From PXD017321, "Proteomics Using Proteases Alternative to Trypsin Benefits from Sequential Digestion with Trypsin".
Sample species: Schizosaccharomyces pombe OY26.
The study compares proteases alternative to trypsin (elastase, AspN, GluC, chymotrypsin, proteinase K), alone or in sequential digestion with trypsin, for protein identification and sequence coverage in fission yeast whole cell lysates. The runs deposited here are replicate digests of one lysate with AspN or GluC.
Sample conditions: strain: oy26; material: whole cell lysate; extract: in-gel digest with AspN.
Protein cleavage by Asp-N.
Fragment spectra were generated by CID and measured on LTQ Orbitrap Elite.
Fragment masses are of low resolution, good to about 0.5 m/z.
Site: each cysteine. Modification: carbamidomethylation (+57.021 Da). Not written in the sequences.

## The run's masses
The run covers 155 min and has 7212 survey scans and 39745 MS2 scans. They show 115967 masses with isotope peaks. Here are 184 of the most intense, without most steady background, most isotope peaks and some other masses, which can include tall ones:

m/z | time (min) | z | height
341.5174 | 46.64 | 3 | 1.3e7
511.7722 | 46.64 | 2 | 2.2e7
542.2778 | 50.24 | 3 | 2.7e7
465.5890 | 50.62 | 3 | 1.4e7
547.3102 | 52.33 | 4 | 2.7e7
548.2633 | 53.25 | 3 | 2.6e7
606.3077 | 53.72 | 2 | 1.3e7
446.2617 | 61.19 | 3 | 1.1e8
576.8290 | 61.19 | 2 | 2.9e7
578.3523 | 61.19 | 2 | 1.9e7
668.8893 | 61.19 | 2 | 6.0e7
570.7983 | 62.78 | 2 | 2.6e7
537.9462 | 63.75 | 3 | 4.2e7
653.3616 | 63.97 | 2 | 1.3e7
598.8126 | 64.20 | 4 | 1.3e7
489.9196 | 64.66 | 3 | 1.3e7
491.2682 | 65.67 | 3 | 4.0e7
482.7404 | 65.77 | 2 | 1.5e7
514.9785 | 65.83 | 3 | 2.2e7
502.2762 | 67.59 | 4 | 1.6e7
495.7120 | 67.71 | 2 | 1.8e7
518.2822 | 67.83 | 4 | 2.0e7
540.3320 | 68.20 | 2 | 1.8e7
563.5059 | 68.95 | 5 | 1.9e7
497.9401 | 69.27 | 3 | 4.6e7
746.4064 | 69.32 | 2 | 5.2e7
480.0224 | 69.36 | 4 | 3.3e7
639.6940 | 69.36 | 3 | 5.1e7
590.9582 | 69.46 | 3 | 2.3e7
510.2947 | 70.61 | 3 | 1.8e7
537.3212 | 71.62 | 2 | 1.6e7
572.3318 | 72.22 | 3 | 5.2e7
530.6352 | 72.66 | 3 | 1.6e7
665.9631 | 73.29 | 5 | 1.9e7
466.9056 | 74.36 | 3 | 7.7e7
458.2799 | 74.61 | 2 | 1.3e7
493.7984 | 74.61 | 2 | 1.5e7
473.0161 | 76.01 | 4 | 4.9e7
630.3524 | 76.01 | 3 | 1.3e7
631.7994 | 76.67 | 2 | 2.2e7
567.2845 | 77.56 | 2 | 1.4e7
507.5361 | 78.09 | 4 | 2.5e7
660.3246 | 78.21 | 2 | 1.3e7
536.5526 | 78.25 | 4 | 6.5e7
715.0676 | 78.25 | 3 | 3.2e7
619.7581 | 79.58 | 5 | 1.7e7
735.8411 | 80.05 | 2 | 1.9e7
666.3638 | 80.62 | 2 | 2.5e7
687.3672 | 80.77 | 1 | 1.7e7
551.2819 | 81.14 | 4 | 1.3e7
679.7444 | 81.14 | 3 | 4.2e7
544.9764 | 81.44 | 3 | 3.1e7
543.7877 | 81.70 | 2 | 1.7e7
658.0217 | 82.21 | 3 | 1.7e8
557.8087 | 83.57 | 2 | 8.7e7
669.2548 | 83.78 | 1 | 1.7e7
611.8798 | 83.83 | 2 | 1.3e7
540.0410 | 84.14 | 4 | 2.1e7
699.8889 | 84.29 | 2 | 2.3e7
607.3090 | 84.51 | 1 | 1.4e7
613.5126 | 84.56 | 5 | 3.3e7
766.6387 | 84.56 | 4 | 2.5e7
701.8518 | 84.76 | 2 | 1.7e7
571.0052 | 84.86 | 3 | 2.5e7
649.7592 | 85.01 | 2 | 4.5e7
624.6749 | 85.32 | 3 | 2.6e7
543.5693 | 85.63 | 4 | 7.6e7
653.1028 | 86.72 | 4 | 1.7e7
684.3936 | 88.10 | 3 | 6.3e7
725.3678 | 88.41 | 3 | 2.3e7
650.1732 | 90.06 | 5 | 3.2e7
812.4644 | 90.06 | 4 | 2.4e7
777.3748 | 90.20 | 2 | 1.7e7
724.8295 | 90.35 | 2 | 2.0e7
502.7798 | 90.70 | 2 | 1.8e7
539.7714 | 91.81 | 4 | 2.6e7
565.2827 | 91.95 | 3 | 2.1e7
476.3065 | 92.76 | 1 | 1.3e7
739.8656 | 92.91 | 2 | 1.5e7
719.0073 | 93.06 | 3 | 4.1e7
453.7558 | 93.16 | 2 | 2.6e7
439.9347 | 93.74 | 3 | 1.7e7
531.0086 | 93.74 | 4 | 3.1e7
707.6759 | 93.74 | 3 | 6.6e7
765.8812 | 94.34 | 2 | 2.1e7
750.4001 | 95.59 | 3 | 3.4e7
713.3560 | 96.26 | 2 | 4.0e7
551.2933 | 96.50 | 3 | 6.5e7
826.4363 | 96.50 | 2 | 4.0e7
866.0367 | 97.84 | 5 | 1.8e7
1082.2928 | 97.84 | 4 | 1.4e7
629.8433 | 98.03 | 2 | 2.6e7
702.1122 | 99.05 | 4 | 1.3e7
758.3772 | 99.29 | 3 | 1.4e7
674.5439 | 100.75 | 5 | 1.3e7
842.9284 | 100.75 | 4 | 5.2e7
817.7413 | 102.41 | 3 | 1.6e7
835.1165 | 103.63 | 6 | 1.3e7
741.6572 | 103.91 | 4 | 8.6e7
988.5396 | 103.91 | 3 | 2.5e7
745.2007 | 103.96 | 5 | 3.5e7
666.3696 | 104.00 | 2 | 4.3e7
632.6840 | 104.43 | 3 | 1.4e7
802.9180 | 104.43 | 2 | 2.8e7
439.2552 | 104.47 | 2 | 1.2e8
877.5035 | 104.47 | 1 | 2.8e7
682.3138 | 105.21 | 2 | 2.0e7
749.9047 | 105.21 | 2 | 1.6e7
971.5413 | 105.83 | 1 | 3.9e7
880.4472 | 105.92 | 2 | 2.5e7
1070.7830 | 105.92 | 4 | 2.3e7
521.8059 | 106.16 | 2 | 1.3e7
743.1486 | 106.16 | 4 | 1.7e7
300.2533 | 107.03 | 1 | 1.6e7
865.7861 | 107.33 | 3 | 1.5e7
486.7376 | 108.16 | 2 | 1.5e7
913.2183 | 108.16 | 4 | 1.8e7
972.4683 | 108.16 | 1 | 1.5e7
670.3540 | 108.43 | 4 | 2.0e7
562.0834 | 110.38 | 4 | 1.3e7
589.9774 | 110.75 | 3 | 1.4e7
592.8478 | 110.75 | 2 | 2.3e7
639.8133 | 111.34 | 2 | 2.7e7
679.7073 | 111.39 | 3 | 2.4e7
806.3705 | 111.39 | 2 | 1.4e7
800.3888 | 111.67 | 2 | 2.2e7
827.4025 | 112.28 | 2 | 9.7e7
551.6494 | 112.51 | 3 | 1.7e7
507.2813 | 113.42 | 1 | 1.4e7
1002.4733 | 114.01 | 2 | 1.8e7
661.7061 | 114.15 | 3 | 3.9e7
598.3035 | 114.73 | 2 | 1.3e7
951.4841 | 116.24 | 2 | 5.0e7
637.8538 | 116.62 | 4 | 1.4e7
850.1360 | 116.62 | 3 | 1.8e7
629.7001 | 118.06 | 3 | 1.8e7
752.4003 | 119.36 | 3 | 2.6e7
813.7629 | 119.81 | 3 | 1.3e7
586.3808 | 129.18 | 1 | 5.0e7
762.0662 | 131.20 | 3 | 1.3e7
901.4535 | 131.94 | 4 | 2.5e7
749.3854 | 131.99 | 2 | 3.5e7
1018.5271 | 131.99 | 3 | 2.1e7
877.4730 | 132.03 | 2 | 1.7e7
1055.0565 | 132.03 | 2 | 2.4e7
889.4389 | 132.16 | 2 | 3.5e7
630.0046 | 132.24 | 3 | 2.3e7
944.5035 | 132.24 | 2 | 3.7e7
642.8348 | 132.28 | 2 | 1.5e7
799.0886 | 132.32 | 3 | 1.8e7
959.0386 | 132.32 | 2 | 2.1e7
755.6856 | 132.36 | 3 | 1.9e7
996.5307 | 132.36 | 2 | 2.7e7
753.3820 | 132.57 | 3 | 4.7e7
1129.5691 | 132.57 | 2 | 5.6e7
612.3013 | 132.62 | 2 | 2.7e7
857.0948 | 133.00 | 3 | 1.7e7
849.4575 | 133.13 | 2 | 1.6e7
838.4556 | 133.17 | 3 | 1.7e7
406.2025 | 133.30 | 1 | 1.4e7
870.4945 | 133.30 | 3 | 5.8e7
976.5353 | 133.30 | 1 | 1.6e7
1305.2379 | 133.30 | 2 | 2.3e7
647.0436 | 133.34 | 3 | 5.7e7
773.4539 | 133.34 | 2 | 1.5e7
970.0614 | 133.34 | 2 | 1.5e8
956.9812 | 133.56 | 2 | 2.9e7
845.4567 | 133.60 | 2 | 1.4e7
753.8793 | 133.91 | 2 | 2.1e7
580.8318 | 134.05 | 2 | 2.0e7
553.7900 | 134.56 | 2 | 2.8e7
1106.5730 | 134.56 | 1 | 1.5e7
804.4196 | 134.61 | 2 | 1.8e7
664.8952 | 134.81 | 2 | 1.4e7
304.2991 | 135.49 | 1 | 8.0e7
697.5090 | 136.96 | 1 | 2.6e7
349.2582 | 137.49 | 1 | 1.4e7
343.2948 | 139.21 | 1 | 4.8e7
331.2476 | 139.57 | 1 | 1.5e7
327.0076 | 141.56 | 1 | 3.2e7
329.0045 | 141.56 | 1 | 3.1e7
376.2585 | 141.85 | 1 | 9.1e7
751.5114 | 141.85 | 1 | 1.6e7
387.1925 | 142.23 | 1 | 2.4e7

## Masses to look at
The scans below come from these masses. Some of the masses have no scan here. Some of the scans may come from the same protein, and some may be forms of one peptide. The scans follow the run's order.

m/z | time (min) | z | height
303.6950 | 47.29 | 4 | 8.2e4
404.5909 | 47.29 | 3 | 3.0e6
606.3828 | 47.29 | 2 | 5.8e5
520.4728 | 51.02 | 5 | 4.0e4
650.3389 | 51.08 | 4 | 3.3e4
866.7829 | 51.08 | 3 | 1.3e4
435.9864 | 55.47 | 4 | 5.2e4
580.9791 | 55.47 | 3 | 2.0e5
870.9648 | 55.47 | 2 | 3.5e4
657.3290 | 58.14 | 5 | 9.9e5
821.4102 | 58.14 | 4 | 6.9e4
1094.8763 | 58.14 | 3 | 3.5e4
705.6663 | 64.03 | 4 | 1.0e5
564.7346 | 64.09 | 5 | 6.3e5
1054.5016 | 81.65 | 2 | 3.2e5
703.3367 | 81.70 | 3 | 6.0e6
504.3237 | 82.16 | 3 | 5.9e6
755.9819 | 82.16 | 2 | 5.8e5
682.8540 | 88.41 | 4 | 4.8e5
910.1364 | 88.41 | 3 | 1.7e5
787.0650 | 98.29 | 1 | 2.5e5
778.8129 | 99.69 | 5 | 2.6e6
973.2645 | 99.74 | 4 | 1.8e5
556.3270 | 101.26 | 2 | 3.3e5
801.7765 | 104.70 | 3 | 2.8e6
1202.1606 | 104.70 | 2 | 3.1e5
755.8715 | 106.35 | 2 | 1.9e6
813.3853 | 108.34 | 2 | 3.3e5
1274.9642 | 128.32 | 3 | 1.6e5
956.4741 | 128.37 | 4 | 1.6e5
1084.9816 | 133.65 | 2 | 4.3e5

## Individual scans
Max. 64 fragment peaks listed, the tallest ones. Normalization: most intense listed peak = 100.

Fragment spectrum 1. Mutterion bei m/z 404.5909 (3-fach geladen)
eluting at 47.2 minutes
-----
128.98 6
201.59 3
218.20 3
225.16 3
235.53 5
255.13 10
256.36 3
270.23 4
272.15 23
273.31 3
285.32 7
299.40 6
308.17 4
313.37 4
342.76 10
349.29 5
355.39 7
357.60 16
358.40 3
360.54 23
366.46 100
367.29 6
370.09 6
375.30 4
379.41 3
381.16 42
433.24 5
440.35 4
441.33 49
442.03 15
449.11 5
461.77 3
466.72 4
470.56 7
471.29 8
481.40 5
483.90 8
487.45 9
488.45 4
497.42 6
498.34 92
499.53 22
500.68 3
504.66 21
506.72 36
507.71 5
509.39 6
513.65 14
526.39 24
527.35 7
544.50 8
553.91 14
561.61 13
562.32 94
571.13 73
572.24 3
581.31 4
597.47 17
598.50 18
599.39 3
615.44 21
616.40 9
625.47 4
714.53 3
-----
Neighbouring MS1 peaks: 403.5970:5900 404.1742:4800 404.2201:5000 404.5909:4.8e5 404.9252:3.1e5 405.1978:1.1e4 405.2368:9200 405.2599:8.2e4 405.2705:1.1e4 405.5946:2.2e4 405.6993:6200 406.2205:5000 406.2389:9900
Fragment annotation: 218.20 [y2 +KA] | 487.45 [y4 +RI] | 615.44 [y5 +Q] | 714.53 [y6 +V] | 357.60 [y6^2] | 366.46 [y9^3 +RIL] | 272.15 [b2 +DR] | 498.34 [b4 +IL] | 597.47 [b5 +V] | 441.33 [b7^2 +QR] | 562.32 [b9^2 +IK] | 255.13 [b2-NH3] | 488.45 [y4+i] | 499.53 [b4+i] | 616.40 [y5+i]
Leading candidate: DRILVQRIKA, 99%

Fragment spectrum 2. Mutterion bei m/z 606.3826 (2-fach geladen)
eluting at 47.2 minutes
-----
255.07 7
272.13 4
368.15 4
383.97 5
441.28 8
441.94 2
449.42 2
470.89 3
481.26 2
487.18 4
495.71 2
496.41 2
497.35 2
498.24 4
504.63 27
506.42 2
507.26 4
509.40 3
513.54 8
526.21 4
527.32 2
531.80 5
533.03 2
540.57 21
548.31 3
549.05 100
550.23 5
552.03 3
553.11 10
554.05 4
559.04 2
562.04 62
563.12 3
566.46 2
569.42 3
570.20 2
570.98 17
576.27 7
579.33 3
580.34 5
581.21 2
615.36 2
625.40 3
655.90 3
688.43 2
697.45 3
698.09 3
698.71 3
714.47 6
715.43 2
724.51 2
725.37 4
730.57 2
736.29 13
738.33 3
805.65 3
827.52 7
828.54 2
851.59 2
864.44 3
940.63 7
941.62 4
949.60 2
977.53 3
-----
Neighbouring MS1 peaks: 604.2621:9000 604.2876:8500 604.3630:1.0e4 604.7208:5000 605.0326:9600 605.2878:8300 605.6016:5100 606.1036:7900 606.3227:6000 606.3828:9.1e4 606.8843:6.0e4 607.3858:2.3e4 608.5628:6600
Same neutral mass as scan 1, in a different charge state and at about the same time. Recurring here: scan 1's b2, b4, b7^2, b9^2, y5 and y6.
Fragment annotation: 615.36 [y5] | 714.47 [y6 +V] | 827.52 [y7 +L] | 940.63 [y8 +I] | 549.05 [y9^2 +R] | 272.13 [b2 +DR] | 498.24 [b4 +IL] | 725.37 [b6 +VQ] | 441.28 [b7^2 +R] | 562.04 [b9^2 +IK] | 255.07 [b2-NH3] | 368.15 [b3-NH3] | 481.26 [b4-NH3] | 579.33 [b5-H2O] | 580.34 [b5-NH3] | 864.44 [b7-NH3] | 977.53 [b8-NH3] | 581.21 [b5-NH3+i] | 715.43 [y6+i] | 828.54 [y7+i] | 941.62 [y8+i]
Leading candidate: DRILVQRIKA, 99%

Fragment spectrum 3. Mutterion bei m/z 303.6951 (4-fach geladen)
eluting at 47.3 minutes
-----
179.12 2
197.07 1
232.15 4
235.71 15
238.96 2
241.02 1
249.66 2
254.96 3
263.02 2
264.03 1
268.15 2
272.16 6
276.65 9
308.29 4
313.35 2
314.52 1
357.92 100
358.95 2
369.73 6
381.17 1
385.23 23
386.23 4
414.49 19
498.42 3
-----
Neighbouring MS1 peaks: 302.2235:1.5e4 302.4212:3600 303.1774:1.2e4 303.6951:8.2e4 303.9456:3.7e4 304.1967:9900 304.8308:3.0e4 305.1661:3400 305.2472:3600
Same neutral mass as scan 1, in a different charge state and at about the same time. The peaks in common include scan 1's b2, b4 and y6^2.
Fragment annotation: 308.29 [y5^2] | 357.92 [y6^2 +V] | 414.49 [y7^2 +L] | 276.65 [y7^3] | 272.16 [b2 +DR] | 385.23 [b3 +I] | 498.42 [b4 +L] | 249.66 [b4^2] | 386.23 [b3+i]
Leading candidate: DRILVQRIKA, 90%

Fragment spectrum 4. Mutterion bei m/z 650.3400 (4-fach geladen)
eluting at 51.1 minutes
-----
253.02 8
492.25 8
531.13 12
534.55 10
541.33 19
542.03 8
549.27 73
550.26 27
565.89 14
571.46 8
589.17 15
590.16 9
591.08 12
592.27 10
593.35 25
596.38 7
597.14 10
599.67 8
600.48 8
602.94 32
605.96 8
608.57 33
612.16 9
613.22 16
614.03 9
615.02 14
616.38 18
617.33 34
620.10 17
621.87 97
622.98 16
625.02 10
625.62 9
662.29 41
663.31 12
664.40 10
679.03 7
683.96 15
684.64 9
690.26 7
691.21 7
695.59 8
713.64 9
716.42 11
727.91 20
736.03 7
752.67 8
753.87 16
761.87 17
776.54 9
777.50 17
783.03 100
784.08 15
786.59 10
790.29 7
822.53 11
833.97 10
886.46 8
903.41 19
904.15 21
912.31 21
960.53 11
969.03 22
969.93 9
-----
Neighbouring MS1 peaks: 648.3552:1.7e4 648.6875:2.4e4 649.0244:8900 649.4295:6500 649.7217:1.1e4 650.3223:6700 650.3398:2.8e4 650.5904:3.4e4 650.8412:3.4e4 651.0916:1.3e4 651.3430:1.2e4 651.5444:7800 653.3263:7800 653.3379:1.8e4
Fragment annotation: 492.25 [y4] | 549.27 [y5 +G] | 662.29 [y6 +L] | 596.38 [y16^3] | 625.62 [y17^3 +S] | 783.03 [y21^3] | 253.02 [b2 +DH] | 597.14 [b5 +STR] | 969.03 [b17^2] | 550.26 [y5+i] | 663.31 [y6+i]
Leading candidate: DHSTRKSENNQRVIGTLLGTRSE, 90%

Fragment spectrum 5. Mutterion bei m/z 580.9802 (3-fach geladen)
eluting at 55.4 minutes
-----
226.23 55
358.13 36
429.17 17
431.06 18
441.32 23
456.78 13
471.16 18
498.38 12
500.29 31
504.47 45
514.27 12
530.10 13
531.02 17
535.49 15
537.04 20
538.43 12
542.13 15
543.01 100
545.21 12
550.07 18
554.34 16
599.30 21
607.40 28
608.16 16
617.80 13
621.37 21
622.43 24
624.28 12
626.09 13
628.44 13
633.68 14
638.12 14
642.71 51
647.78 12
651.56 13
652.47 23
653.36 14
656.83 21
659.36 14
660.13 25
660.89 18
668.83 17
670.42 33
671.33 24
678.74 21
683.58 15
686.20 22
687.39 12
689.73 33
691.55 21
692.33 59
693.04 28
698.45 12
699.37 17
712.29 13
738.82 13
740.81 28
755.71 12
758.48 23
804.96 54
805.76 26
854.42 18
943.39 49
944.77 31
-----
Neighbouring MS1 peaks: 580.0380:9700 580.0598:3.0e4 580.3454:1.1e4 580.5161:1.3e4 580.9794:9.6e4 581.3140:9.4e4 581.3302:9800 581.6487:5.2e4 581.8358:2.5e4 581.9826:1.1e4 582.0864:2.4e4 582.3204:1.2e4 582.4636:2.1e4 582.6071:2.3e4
Fragment annotation: 358.13 [y3 +PKN] | 429.17 [y4 +A] | 500.29 [y5 +A] | 599.30 [y6 +V] | 670.42 [y7 +A] | 691.55 [y14^2] | 504.47 [y15^3 +E] | 543.01 [y16^3 +D] | 431.06 [b4] | 530.10 [b5 +V] | 686.20 [b6 +R] | 943.39 [b9 +SGL] | 621.37 [b12^2 +KAV] | 656.83 [b13^2 +A] | 692.33 [b14^2 +A] | 740.81 [b15^2 +P] | 804.96 [b16^2 +K] | 687.39 [b6+i]
Leading candidate: DDEAVRSGLKAVAAPKN, 99%

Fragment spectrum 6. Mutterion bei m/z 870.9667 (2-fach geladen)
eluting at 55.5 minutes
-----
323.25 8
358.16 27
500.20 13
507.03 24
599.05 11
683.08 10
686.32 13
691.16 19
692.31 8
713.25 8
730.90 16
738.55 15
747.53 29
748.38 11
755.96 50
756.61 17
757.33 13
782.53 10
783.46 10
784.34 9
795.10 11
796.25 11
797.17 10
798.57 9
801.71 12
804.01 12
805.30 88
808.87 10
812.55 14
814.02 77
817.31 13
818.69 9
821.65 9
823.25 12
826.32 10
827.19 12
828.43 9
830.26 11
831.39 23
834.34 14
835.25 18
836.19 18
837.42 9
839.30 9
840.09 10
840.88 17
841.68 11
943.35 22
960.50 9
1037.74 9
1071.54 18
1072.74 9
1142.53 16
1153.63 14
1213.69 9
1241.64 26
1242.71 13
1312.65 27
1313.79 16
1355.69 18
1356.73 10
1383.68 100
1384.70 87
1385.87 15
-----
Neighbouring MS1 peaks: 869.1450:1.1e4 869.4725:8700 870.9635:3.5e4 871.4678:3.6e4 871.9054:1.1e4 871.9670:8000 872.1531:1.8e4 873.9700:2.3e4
Same neutral mass as scan 5, in a different charge state and at about the same time. Shared peaks include scan 5's b6, b9, b16^2, y3 and y5.
Fragment annotation: 358.16 [y3 +PKN] | 500.20 [y5 +AA] | 798.57 [y8 +KAV] | 755.96 [y15^2] | 686.32 [b6] | 830.26 [b8 +SG] | 943.35 [b9 +L] | 1071.54 [b10 +K] | 1142.53 [b11 +A] | 1241.64 [b12 +V] | 1312.65 [b13 +A] | 1383.68 [b14 +A] | 805.30 [b16^2 +PK] | 1355.69 [a14] | 1072.74 [b10+i] | 1242.71 [b12+i] | 1313.79 [b13+i] | 1384.70 [b14+i]
Leading candidate: DDEAVRSGLKAVAAPKN, 99%

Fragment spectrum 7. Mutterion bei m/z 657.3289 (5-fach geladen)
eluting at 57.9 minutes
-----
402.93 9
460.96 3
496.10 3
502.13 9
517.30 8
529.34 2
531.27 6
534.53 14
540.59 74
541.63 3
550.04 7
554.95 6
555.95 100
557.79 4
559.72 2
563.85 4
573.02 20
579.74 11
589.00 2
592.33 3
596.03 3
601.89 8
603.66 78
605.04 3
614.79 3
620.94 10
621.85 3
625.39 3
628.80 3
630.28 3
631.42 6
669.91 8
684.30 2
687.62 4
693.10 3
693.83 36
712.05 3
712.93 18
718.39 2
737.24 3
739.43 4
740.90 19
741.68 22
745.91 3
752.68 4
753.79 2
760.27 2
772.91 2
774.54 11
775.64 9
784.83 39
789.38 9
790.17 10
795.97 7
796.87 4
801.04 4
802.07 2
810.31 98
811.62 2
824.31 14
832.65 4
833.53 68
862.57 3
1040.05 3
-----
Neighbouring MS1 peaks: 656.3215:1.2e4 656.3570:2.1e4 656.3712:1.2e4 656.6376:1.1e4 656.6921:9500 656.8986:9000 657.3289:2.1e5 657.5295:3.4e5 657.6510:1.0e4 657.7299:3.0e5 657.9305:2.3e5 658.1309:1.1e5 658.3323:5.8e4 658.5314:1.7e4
Fragment annotation: 718.39 [y7] | 740.90 [y14^2] | 784.83 [y15^2 +S] | 555.95 [y16^3 +P] | 790.17 [b7] | 774.54 [b14^2] | 810.31 [b15^2 +A] | 540.59 [b15^3] | 573.02 [b16^3 +P] | 601.89 [b17^3 +S] | 620.94 [b18^3 +G] | 693.83 [b20^3 +FA]
Leading candidate: DAGYRRAEKKDEGAAPSGFAPSFRGGFGRPQ, 90%

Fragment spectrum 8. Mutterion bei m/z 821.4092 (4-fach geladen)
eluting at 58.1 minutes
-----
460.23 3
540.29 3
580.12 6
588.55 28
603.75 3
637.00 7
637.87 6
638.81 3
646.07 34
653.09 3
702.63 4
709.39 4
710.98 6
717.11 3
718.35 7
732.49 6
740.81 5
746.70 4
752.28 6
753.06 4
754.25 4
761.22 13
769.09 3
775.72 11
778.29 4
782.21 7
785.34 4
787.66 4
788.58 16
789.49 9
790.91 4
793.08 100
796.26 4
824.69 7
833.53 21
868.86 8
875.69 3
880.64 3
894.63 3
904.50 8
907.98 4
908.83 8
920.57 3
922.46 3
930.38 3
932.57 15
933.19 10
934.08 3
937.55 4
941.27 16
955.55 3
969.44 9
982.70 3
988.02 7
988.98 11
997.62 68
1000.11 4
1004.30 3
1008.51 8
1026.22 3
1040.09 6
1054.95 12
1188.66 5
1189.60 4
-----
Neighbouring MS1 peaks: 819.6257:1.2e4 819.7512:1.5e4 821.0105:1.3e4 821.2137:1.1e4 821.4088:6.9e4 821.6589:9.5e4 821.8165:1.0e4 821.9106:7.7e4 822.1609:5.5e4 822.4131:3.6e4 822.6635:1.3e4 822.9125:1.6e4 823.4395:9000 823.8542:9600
Fragment annotation: 718.35 [y7] | 932.57 [y19^2] | 1054.95 [y21^2 +DE] | 588.55 [b10^2] | 646.07 [b11^2 +D] | 775.72 [y15-H2O^2 or y15-NH3^2]
Leading candidate: DAGYRRAEKKDEGAAPSGFAPSFRGGFGRPQ, 90%

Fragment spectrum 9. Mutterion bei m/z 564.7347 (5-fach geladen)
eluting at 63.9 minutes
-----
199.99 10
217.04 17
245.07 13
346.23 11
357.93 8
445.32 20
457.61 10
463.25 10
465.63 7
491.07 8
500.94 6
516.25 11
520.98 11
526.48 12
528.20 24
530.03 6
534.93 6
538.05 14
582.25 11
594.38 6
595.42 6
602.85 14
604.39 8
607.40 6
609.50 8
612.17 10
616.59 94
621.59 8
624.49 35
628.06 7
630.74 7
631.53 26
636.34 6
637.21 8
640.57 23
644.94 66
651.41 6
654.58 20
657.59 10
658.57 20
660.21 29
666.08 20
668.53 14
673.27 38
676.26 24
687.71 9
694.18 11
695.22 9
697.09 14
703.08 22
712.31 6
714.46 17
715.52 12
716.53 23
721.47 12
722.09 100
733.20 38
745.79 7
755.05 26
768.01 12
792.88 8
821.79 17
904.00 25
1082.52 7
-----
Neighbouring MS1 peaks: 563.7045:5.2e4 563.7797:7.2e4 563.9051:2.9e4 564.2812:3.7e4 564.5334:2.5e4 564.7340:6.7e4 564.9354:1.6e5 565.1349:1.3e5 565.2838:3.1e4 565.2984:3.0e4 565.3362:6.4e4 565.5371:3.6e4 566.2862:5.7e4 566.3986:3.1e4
Fragment annotation: 346.23 [y3 +AKK] | 445.32 [y4 +V] | 657.59 [y6 +VL] | 714.46 [y7 +G] | 595.42 [y11^2] | 630.74 [y12^2 +A] | 821.79 [y22^3] | 245.07 [b2 +ML] | 712.31 [b6] | 716.53 [b12^2] | 520.98 [b13^3 +Q] | 722.09 [b19^3] | 217.04 [a2]
Leading candidate: MLIPKENRKAIHQALFSQGVLVAKK, 99%

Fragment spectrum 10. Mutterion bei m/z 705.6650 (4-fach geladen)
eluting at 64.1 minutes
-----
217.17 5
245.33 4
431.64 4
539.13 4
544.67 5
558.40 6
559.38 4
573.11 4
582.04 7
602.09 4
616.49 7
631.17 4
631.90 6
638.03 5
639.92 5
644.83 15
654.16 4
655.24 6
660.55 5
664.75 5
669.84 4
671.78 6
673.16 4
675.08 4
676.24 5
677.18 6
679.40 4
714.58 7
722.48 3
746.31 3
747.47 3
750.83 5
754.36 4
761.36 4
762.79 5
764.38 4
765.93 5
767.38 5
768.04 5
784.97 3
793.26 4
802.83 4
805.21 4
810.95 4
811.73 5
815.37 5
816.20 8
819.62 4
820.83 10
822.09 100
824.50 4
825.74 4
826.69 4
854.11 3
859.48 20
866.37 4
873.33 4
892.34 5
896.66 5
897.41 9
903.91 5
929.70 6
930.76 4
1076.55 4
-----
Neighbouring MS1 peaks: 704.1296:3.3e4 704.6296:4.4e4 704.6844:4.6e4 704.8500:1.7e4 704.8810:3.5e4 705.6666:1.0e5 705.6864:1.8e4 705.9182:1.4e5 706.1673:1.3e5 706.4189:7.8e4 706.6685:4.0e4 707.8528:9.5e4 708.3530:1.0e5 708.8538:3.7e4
Fragment annotation: 558.40 [y5] | 714.58 [y7 +GV] | 929.70 [y9 +SQ] | 859.48 [y23^3] | 245.33 [b2 +ML] | 816.20 [b14^2] | 217.17 [a2]
Leading candidate: MLIPKENRKAIHQALFSQGVLVAKK, 99%

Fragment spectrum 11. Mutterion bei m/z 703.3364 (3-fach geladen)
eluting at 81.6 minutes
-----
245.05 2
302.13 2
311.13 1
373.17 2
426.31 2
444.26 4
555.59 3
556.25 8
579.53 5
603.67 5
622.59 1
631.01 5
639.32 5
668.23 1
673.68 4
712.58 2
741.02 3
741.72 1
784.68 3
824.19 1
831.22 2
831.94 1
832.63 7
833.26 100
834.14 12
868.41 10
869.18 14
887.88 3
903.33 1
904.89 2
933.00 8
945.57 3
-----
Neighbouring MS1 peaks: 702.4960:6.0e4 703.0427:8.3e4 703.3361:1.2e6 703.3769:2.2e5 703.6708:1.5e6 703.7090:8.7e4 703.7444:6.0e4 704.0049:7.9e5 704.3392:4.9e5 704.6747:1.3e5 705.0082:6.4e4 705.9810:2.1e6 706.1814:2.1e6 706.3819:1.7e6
Fragment annotation: 603.67 [y11^2] | 741.02 [y14^2 +GFA] | 784.68 [y15^2 +S] | 833.26 [y16^2 +P] | 868.41 [y17^2 +A] | 579.53 [y17^3] | 302.13 [b3 +DEG] | 373.17 [b4 +A] | 444.26 [b5 +A] | 903.33 [b10]
Leading candidate: DEGAAPSGFAPSFRGGFGRPQ, 99%

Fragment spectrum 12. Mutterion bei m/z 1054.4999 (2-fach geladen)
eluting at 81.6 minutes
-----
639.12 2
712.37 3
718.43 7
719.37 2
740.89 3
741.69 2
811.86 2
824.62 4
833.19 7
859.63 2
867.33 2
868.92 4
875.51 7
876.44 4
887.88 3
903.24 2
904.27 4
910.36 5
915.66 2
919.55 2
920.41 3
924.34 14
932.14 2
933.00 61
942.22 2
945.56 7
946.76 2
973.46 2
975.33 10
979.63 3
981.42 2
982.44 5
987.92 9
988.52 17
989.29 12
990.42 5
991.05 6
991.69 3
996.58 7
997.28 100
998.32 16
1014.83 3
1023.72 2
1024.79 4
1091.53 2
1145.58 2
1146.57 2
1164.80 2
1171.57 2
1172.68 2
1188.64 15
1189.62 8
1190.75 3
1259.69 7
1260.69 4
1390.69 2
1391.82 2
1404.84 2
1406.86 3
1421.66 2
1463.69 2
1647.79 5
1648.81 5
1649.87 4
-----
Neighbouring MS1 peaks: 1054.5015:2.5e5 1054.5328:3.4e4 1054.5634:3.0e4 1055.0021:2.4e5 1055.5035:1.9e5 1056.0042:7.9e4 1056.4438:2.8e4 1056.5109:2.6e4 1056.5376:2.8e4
Fragment annotation: 718.43 [y7] | 712.37 [y13^2] | 740.89 [y14^2 +G] | 997.28 [y20^2] | 1390.69 [b14] | 1188.64 [y11-NH3] | 1259.69 [y12-NH3] | 1647.79 [y16-NH3] | 987.92 [y20-H2O^2] | 982.44 [b11-H2O] | 719.37 [y7+i] | 1189.62 [y11-NH3+i] | 1260.69 [y12-NH3+i] | 1391.82 [b14+i] | 1648.81 [y16-NH3+i]
Leading candidate: DEGAAPSGFAPSFRGGFGRPQ, 99%

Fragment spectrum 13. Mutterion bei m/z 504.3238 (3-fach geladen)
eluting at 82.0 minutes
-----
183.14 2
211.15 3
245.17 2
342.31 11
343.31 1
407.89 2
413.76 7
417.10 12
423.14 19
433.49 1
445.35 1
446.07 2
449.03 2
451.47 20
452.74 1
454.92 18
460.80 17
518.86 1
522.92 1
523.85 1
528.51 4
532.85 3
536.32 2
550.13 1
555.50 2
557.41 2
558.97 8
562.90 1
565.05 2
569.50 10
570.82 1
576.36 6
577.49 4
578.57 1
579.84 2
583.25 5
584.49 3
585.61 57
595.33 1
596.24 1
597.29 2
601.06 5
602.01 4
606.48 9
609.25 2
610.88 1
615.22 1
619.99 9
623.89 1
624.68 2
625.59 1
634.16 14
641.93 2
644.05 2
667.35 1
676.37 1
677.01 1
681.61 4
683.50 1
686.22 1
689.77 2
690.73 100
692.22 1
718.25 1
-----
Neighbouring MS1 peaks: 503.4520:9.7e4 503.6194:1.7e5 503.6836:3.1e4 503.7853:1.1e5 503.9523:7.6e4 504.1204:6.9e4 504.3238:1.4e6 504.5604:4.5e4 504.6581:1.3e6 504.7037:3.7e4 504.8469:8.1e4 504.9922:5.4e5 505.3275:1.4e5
Fragment annotation: 342.31 [y3 +PLL] | 528.51 [y10^2] | 585.61 [b11^2] | 634.16 [b12^2 +P] | 690.73 [b13^2 +L] | 681.61 [b13-H2O^2] | 423.14 [b12^3 or y4-H2O] | 460.80 [b13^3 or y13-H2O^3]
Leading candidate: [Acetyl]-ATKLKSAKSIVPLL, 99%

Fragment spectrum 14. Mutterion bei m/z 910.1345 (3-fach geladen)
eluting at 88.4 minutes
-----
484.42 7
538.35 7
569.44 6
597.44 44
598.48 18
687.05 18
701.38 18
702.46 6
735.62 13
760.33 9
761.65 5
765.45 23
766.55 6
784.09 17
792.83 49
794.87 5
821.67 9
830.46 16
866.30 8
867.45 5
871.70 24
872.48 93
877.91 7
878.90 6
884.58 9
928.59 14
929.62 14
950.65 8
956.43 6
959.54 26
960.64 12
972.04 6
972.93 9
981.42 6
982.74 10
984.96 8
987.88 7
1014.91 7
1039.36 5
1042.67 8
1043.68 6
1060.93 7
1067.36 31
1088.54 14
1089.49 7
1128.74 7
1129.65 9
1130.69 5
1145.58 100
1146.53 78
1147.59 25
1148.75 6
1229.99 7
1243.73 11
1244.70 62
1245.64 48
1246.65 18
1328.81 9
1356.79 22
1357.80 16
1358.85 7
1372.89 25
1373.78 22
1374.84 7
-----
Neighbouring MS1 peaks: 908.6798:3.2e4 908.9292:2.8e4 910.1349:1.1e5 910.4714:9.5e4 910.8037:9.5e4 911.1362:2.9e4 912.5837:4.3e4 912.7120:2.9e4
Fragment annotation: 538.35 [y4] | 701.38 [y5 +Y] | 830.46 [y6 +E] | 959.54 [y7 +E] | 1088.54 [y8 +E] | 1145.58 [y9 +G] | 1244.70 [y10 +V] | 687.05 [y11^2 +K] | 872.48 [y15^2] | 982.74 [y17^2 +YG] | 484.42 [b4] | 597.44 [b5 +L] | 765.45 [b7 +PA] | 928.59 [b8 +Y] | 1042.67 [b10 +GG] | 1129.65 [b11 +S] | 1243.73 [b12 +N] | 1356.79 [b13 +I] | 792.83 [b15^2 +KV] | 760.33 [b21^3] | 569.44 [a5] | 598.48 [b5+i] | 702.46 [y5+i] | 766.55 [b7+i] | 960.64 [y7+i] | 1043.68 [b10+i] | 1089.49 [y8+i] | 1146.53 [y9+i] | 1245.64 [y10+i] | 1357.80 [b13+i]
Leading candidate: DRVLLPAYGGSNIKVGEEEYSLYR, 99%

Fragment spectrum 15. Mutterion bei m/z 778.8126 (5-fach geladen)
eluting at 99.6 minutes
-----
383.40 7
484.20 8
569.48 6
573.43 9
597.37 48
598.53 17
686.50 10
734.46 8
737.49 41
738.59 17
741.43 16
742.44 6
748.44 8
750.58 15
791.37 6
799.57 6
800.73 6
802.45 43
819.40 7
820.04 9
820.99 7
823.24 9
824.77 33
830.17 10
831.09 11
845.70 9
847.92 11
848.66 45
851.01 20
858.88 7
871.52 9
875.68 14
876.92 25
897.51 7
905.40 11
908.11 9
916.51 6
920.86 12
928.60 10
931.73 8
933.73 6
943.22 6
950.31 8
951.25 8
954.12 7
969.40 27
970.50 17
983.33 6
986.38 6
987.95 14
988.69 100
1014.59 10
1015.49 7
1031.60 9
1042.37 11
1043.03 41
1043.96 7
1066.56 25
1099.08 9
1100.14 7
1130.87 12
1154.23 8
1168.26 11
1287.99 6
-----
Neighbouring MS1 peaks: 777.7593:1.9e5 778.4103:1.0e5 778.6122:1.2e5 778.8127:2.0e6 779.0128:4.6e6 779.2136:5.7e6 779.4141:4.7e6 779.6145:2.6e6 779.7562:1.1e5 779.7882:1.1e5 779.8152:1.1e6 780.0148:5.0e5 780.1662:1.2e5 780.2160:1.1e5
Relative to scan 14, the neutral mass is about 1161.64 Da heavier. Shared peaks include that scan's b4, b5 and b10.
Fragment annotation: 573.43 [y5] | 686.50 [y6 +L] | 799.57 [y7 +L] | 750.58 [y12^2] | 1154.23 [y19^2] | 845.70 [y21^3 +KV] | 969.40 [y25^3] | 1043.03 [y27^3 +YG] | 1066.56 [y28^3 +A] | 484.20 [b4] | 597.37 [b5 +L] | 383.40 [b7^2 +PA] | 1042.37 [b10 +YGG] | 748.44 [b7-NH3] | 569.48 [a5] | 737.49 [a7] | 928.60 [y8 or b8] | 1014.59 [b19^2 or a10] | 1168.26 [b31^3 or y31-H2O^3] | 598.53 [b5+i]
Leading candidate: DRVLLPAYGGSNIKVGEEEYSLYRDHELLAIIKE, 99%

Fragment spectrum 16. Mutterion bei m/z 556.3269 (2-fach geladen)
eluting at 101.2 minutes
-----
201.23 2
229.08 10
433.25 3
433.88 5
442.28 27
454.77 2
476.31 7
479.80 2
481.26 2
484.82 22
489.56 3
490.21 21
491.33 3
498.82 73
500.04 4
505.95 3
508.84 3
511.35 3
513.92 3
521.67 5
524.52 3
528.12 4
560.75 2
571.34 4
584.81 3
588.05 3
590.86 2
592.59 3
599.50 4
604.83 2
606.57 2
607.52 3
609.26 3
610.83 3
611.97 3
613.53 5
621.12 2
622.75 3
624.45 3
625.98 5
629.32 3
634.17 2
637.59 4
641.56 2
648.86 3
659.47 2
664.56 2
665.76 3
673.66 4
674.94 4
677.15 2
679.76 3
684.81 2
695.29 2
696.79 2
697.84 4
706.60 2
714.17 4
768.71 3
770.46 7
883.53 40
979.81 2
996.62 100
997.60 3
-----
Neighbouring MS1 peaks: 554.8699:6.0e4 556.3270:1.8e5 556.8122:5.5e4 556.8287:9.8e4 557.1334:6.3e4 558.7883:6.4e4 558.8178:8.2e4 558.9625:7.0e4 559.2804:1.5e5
Fragment annotation: 883.53 [y8] | 996.62 [b9] | 498.82 [b9^2] | 571.34 [a6] | 229.08 [b2 or y2] | 442.28 [y8^2 or b8^2] | 997.60 [b9+i]
Leading candidate: LDASVLRQIP, 85%; else RKDAIALDIP, 5%

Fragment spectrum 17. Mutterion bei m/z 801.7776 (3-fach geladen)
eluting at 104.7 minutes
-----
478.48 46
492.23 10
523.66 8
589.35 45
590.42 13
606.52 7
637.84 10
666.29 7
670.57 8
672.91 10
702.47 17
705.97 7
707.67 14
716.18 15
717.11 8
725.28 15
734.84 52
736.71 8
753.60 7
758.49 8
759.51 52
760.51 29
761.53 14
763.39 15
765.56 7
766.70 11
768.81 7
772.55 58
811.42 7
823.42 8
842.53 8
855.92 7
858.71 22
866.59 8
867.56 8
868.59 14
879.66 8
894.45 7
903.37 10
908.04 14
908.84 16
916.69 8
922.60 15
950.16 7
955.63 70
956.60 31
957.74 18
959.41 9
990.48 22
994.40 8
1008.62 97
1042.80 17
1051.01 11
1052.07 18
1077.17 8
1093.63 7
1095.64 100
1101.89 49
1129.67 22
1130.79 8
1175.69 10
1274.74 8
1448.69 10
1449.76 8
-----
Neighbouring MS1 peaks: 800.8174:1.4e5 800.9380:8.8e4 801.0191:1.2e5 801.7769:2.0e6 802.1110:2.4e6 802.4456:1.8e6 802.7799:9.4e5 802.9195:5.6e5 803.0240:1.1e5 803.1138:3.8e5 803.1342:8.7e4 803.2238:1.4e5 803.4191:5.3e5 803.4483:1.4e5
Fragment annotation: 589.35 [y5] | 702.47 [y6 +I] | 759.51 [y7 +G] | 955.63 [y9 +PV] | 478.48 [y9^2] | 1129.67 [y11 +SS] | 903.37 [y17^2] | 1052.07 [y20^2 +SPL] | 670.57 [b7] | 1175.69 [b11] | 1274.74 [b12 +V] | 637.84 [b12^2] | 1448.69 [b14 +SS] | 725.28 [b14^2] | 908.04 [b18^2] | 734.84 [b21^3 +TER] | 772.55 [b22^3 +L] | 765.56 [b8-H2O] | 716.18 [b14-H2O^2] | 842.53 [b17-H2O^2] | 858.71 [y8 or y16-H2O^2] | 1042.80 [y10 or y20-H2O^2] | 590.42 [y5+i] | 760.51 [y7+i] | 956.60 [y9+i] | 1130.79 [y11+i] | 1449.76 [b14+i]
Leading candidate: DVSSPLAIKTYVSSPVGITERLA, 99%

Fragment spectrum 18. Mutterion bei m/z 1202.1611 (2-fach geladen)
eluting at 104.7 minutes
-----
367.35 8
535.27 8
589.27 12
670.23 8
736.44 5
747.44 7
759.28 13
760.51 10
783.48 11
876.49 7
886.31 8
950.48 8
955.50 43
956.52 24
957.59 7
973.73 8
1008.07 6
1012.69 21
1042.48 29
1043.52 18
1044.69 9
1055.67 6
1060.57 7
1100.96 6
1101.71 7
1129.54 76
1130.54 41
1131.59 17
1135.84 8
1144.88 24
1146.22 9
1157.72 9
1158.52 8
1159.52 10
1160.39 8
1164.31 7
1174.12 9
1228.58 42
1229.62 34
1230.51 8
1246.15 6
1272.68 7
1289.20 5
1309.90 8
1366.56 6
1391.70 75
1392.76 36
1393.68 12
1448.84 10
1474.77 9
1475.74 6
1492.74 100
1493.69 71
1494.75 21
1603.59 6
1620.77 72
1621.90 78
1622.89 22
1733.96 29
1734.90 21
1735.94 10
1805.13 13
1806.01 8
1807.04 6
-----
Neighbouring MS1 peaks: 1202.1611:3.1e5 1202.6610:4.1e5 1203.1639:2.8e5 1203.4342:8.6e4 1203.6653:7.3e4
The same neutral mass as scan 17, in a different charge state and at about the same time. The peaks in common include that scan's b7, b14, y5, y7, y9 and y11.
Fragment annotation: 589.27 [y5] | 759.28 [y7 +GI] | 955.50 [y9 +PV] | 1042.48 [y10 +S] | 1129.54 [y11 +S] | 1228.58 [y12 +V] | 1391.70 [y13 +Y] | 1492.74 [y14 +T] | 1620.77 [y15 +K] | 1733.96 [y16 +I] | 1805.13 [y17 +A] | 1008.07 [y19^2 +PL] | 1144.88 [y22^2 +VSS] | 670.23 [b7] | 783.48 [b8 +I] | 1012.69 [b10 +KT] | 1448.84 [b14] | 1100.96 [b21^2] | 1157.72 [b22^2 +L] | 1474.77 [y14-H2O] | 1135.84 [y22-H2O^2] | 956.52 [y9+i] | 1043.52 [y10+i] | 1130.54 [y11+i] | 1229.62 [y12+i] | 1392.76 [y13+i] | 1493.69 [y14+i] | 1621.90 [y15+i] | 1734.90 [y16+i] | 1806.01 [y17+i]
Leading candidate: DVSSPLAIKTYVSSPVGITERLA, 99%

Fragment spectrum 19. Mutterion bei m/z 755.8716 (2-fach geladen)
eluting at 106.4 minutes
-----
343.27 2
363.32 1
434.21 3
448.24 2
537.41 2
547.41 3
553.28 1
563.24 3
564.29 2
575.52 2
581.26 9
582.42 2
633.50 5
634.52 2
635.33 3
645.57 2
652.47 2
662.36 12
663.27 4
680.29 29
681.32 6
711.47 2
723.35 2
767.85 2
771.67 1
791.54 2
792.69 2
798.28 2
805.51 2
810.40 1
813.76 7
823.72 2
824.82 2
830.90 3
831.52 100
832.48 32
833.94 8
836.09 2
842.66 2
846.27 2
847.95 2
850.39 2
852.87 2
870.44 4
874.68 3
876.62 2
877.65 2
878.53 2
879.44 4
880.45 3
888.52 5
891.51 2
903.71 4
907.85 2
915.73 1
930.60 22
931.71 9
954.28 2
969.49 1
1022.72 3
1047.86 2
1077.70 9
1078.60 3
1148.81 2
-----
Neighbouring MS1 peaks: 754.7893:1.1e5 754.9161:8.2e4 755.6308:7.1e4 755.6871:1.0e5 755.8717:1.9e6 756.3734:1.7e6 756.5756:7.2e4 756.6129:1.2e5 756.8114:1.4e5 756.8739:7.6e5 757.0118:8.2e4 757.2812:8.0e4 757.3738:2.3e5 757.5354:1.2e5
Fragment annotation: 633.50 [y5] | 831.52 [y7 +PT] | 930.60 [y8 +V] | 1077.70 [y9 +F] | 434.21 [b4] | 581.26 [b5 +F] | 680.29 [b6 +V] | 878.53 [b8 +PT] | 563.24 [b5-H2O] | 662.36 [b6-H2O] | 582.42 [b5+i] | 634.52 [y5+i] | 663.27 [b6-H2O+i] | 681.32 [b6+i] | 832.48 [y7+i] | 931.71 [y8+i] | 1078.60 [y9+i]
Leading candidate: DSCAFVPTPFTIR, 90%

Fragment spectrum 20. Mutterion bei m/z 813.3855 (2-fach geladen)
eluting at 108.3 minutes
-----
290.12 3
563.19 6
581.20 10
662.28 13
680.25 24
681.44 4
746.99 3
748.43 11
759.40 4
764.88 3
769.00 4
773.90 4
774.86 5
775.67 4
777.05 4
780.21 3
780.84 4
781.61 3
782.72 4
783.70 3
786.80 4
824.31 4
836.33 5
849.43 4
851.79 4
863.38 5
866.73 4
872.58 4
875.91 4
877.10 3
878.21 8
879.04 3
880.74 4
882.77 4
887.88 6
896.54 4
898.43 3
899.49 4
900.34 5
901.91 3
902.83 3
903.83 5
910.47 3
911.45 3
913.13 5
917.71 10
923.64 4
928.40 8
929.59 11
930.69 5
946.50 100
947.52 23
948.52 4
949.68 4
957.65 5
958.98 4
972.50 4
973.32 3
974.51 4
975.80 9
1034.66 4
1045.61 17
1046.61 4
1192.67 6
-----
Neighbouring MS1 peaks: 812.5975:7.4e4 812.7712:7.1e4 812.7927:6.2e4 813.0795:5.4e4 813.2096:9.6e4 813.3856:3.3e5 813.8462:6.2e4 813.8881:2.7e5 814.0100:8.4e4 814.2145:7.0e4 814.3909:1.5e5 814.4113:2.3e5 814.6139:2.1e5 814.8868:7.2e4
Relative to scan 19, this peptide measures about 115.03 Da heavier. Recurring here: scan 19's b5 and b6. Moved by the same mass: scan 19's y5 to 748.43 (y6 here), y7 to 946.50 (y8 here), y8 to 1045.61 (y9 here), y9 to 1192.67 (y10 here).
Fragment annotation: 290.12 [y2 +RD] | 748.43 [y6] | 849.43 [y7 +T] | 946.50 [y8 +P] | 1045.61 [y9 +V] | 1192.67 [y10 +F] | 581.20 [b5] | 680.25 [b6 +V] | 929.59 [y8-NH3] | 563.19 [b5-H2O] | 662.28 [b6-H2O] | 759.40 [b7-H2O] | 681.44 [b6+i] | 930.69 [y8-NH3+i] | 947.52 [y8+i] | 1046.61 [y9+i]
Leading candidate: DSCAFVPTPFTIRD, 99%

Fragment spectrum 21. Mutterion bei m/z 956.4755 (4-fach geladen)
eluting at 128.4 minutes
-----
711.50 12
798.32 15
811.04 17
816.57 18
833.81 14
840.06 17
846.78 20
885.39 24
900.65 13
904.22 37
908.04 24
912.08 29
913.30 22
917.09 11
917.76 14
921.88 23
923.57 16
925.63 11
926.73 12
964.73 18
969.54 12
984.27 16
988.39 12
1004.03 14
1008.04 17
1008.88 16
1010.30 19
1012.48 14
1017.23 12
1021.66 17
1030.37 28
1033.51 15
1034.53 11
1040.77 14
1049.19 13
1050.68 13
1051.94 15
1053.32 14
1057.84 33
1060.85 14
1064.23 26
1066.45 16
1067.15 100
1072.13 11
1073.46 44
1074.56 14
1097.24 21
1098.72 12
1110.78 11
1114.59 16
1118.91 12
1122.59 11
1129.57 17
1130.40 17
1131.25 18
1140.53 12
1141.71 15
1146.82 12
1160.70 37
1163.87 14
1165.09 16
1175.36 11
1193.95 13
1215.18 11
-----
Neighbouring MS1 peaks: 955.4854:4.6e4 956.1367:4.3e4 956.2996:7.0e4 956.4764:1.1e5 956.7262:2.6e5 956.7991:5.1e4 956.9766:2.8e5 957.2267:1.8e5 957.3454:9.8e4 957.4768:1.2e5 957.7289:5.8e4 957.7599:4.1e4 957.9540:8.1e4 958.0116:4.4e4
Fragment annotation: 1131.25 [y21^2] | 1215.18 [y23^2 +PA] | 1073.46 [b10] | 923.57 [b18^2] | 1114.59 [b22^2] | 1074.56 [b10+i]
Leading candidate: DAFSALIQNLYASPAEPGTAPLGTYPHPCVHLTVNT, 90%

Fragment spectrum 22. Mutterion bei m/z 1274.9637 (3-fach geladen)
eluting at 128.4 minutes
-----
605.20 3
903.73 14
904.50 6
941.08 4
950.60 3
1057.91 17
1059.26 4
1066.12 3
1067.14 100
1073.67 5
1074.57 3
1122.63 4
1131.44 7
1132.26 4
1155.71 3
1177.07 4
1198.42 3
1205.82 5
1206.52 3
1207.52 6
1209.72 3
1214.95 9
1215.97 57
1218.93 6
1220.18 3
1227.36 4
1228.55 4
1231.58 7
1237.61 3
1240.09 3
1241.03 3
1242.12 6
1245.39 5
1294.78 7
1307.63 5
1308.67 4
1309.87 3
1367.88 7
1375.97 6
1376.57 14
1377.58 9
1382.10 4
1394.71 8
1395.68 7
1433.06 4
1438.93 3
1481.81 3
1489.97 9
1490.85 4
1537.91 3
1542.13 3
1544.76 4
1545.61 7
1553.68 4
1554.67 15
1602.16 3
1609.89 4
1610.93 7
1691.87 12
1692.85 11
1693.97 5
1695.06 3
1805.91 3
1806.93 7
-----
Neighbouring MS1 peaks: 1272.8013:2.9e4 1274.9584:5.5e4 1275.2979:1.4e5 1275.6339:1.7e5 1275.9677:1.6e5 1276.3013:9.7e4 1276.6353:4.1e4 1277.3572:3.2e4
Fragment annotation: 1805.91 [y16] | 903.73 [y16^2] | 1214.95 [y23^2] | 1609.89 [y30^2] | 605.20 [b6] | 1307.63 [b12] | 1394.71 [b13 +S] | 1691.87 [b16 +PAE] | 1376.57 [b13-H2O] | 1057.91 [b21^2 or y20-H2O^2] | 1308.67 [b12+i] | 1377.58 [b13-H2O+i] | 1395.68 [b13+i] | 1692.85 [b16+i]
Leading candidate: DAFSALIQNLYASPAEPGTAPLGTYPHPCVHLTVNT, 90%

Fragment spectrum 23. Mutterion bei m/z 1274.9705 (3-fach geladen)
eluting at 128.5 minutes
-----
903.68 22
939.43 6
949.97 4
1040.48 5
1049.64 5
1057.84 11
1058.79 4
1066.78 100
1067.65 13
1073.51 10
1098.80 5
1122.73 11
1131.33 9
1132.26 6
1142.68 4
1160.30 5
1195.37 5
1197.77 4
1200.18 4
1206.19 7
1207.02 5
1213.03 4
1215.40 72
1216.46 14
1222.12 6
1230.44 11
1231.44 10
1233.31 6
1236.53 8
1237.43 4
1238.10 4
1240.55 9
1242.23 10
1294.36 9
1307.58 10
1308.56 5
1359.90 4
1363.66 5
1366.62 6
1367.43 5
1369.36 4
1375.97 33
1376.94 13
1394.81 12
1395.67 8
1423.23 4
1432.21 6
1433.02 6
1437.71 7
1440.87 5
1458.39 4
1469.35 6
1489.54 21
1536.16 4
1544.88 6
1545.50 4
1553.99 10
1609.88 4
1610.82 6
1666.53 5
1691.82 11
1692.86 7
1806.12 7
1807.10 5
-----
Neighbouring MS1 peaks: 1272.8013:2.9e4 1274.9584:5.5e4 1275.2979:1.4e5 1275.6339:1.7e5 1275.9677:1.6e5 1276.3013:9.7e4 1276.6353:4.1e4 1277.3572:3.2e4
Same neutral mass as scan 21, at another charge and at about the same time. Shared peaks include scan 21's b10, y21^2 and y23^2.
Fragment annotation: 1040.48 [y9] | 1437.71 [y12 +YPH] | 903.68 [y16^2] | 1066.78 [y20^2] | 1131.33 [y21^2 +E] | 1215.40 [y23^2 +PA] | 1294.36 [y25^2 +AS] | 1375.97 [y26^2 +Y] | 1489.54 [y28^2 +NL] | 1609.88 [y30^2 +IQ] | 1666.53 [y31^2 +L] | 1073.51 [b10] | 1236.53 [b11 +Y] | 1307.58 [b12 +A] | 1691.82 [b16] | 1440.87 [b28^2] | 1237.43 [b11+i] | 1308.56 [b12+i]
Leading candidate: DAFSALIQNLYASPAEPGTAPLGTYPHPCVHLTVNT, 90%

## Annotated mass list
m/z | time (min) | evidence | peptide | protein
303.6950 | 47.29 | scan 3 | DRILVQRIKA | hsp10
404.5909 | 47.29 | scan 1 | DRILVQRIKA | hsp10
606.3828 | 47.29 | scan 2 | DRILVQRIKA | hsp10
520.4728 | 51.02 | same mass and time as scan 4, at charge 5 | DHSTRKSENNQRVIGTLLGTRSE | eif3f
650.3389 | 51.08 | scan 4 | DHSTRKSENNQRVIGTLLGTRSE | eif3f
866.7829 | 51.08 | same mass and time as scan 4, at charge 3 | DHSTRKSENNQRVIGTLLGTRSE | eif3f
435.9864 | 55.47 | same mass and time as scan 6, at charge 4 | DDEAVRSGLKAVAAPKN | eif3f
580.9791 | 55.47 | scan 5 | DDEAVRSGLKAVAAPKN | eif3f
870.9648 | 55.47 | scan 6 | DDEAVRSGLKAVAAPKN | eif3f
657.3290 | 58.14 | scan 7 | DAGYRRAEKKDEGAAPSGFAPSFRGGFGRPQ | rps1001
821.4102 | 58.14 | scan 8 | DAGYRRAEKKDEGAAPSGFAPSFRGGFGRPQ | rps1001
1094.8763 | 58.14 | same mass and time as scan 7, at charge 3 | DAGYRRAEKKDEGAAPSGFAPSFRGGFGRPQ | rps1001
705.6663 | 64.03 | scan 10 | MLIPKENRKAIHQALFSQGVLVAKK | rps1001
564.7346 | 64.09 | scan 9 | MLIPKENRKAIHQALFSQGVLVAKK | rps1001
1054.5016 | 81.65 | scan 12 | DEGAAPSGFAPSFRGGFGRPQ | rps1001
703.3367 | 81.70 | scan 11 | DEGAAPSGFAPSFRGGFGRPQ | rps1001
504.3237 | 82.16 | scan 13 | [Acetyl]-ATKLKSAKSIVPLL | hsp10
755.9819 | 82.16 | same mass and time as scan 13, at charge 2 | [Acetyl]-ATKLKSAKSIVPLL | hsp10
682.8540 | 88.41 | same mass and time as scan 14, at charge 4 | DRVLLPAYGGSNIKVGEEEYSLYR | hsp10
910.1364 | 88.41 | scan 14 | DRVLLPAYGGSNIKVGEEEYSLYR | hsp10
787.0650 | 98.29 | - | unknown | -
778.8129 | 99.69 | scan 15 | DRVLLPAYGGSNIKVGEEEYSLYRDHELLAIIKE | hsp10
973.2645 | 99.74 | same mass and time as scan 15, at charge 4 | DRVLLPAYGGSNIKVGEEEYSLYRDHELLAIIKE | hsp10
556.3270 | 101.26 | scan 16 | LDASVLRQIP | -
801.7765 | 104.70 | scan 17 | DVSSPLAIKTYVSSPVGITERLA | eif3f
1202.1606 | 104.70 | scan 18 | DVSSPLAIKTYVSSPVGITERLA | eif3f
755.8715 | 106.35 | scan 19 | DSCAFVPTPFTIR | eif3f
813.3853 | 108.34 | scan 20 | DSCAFVPTPFTIRD | eif3f
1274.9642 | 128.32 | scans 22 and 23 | DAFSALIQNLYASPAEPGTAPLGTYPHPCVHLTVNT | eif3f
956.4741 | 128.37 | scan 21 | DAFSALIQNLYASPAEPGTAPLGTYPHPCVHLTVNT | eif3f
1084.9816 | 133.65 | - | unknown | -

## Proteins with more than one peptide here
- Scans 1, 2, 3, 13, 14 and 15: 4 peptides of 10 kDa heat shock protein, mitochondrial (hsp10, O59804). These scans cover residues 2-25 and 71-104 of its 104 residues.
- Scans 4, 5, 6, 17, 18, 19, 20, 21, 22 and 23: 6 peptides of Eukaryotic translation initiation factor 3 subunit F (eif3f, O43060). These scans cover residues 35-57 and 113-201 of its 302 residues.
- Scans 7, 8, 9, 10, 11 and 12: 3 peptides of Small ribosomal subunit protein eS10A (rps1001, O14112). These scans cover residues 1-25 and 114-144 of its 144 residues.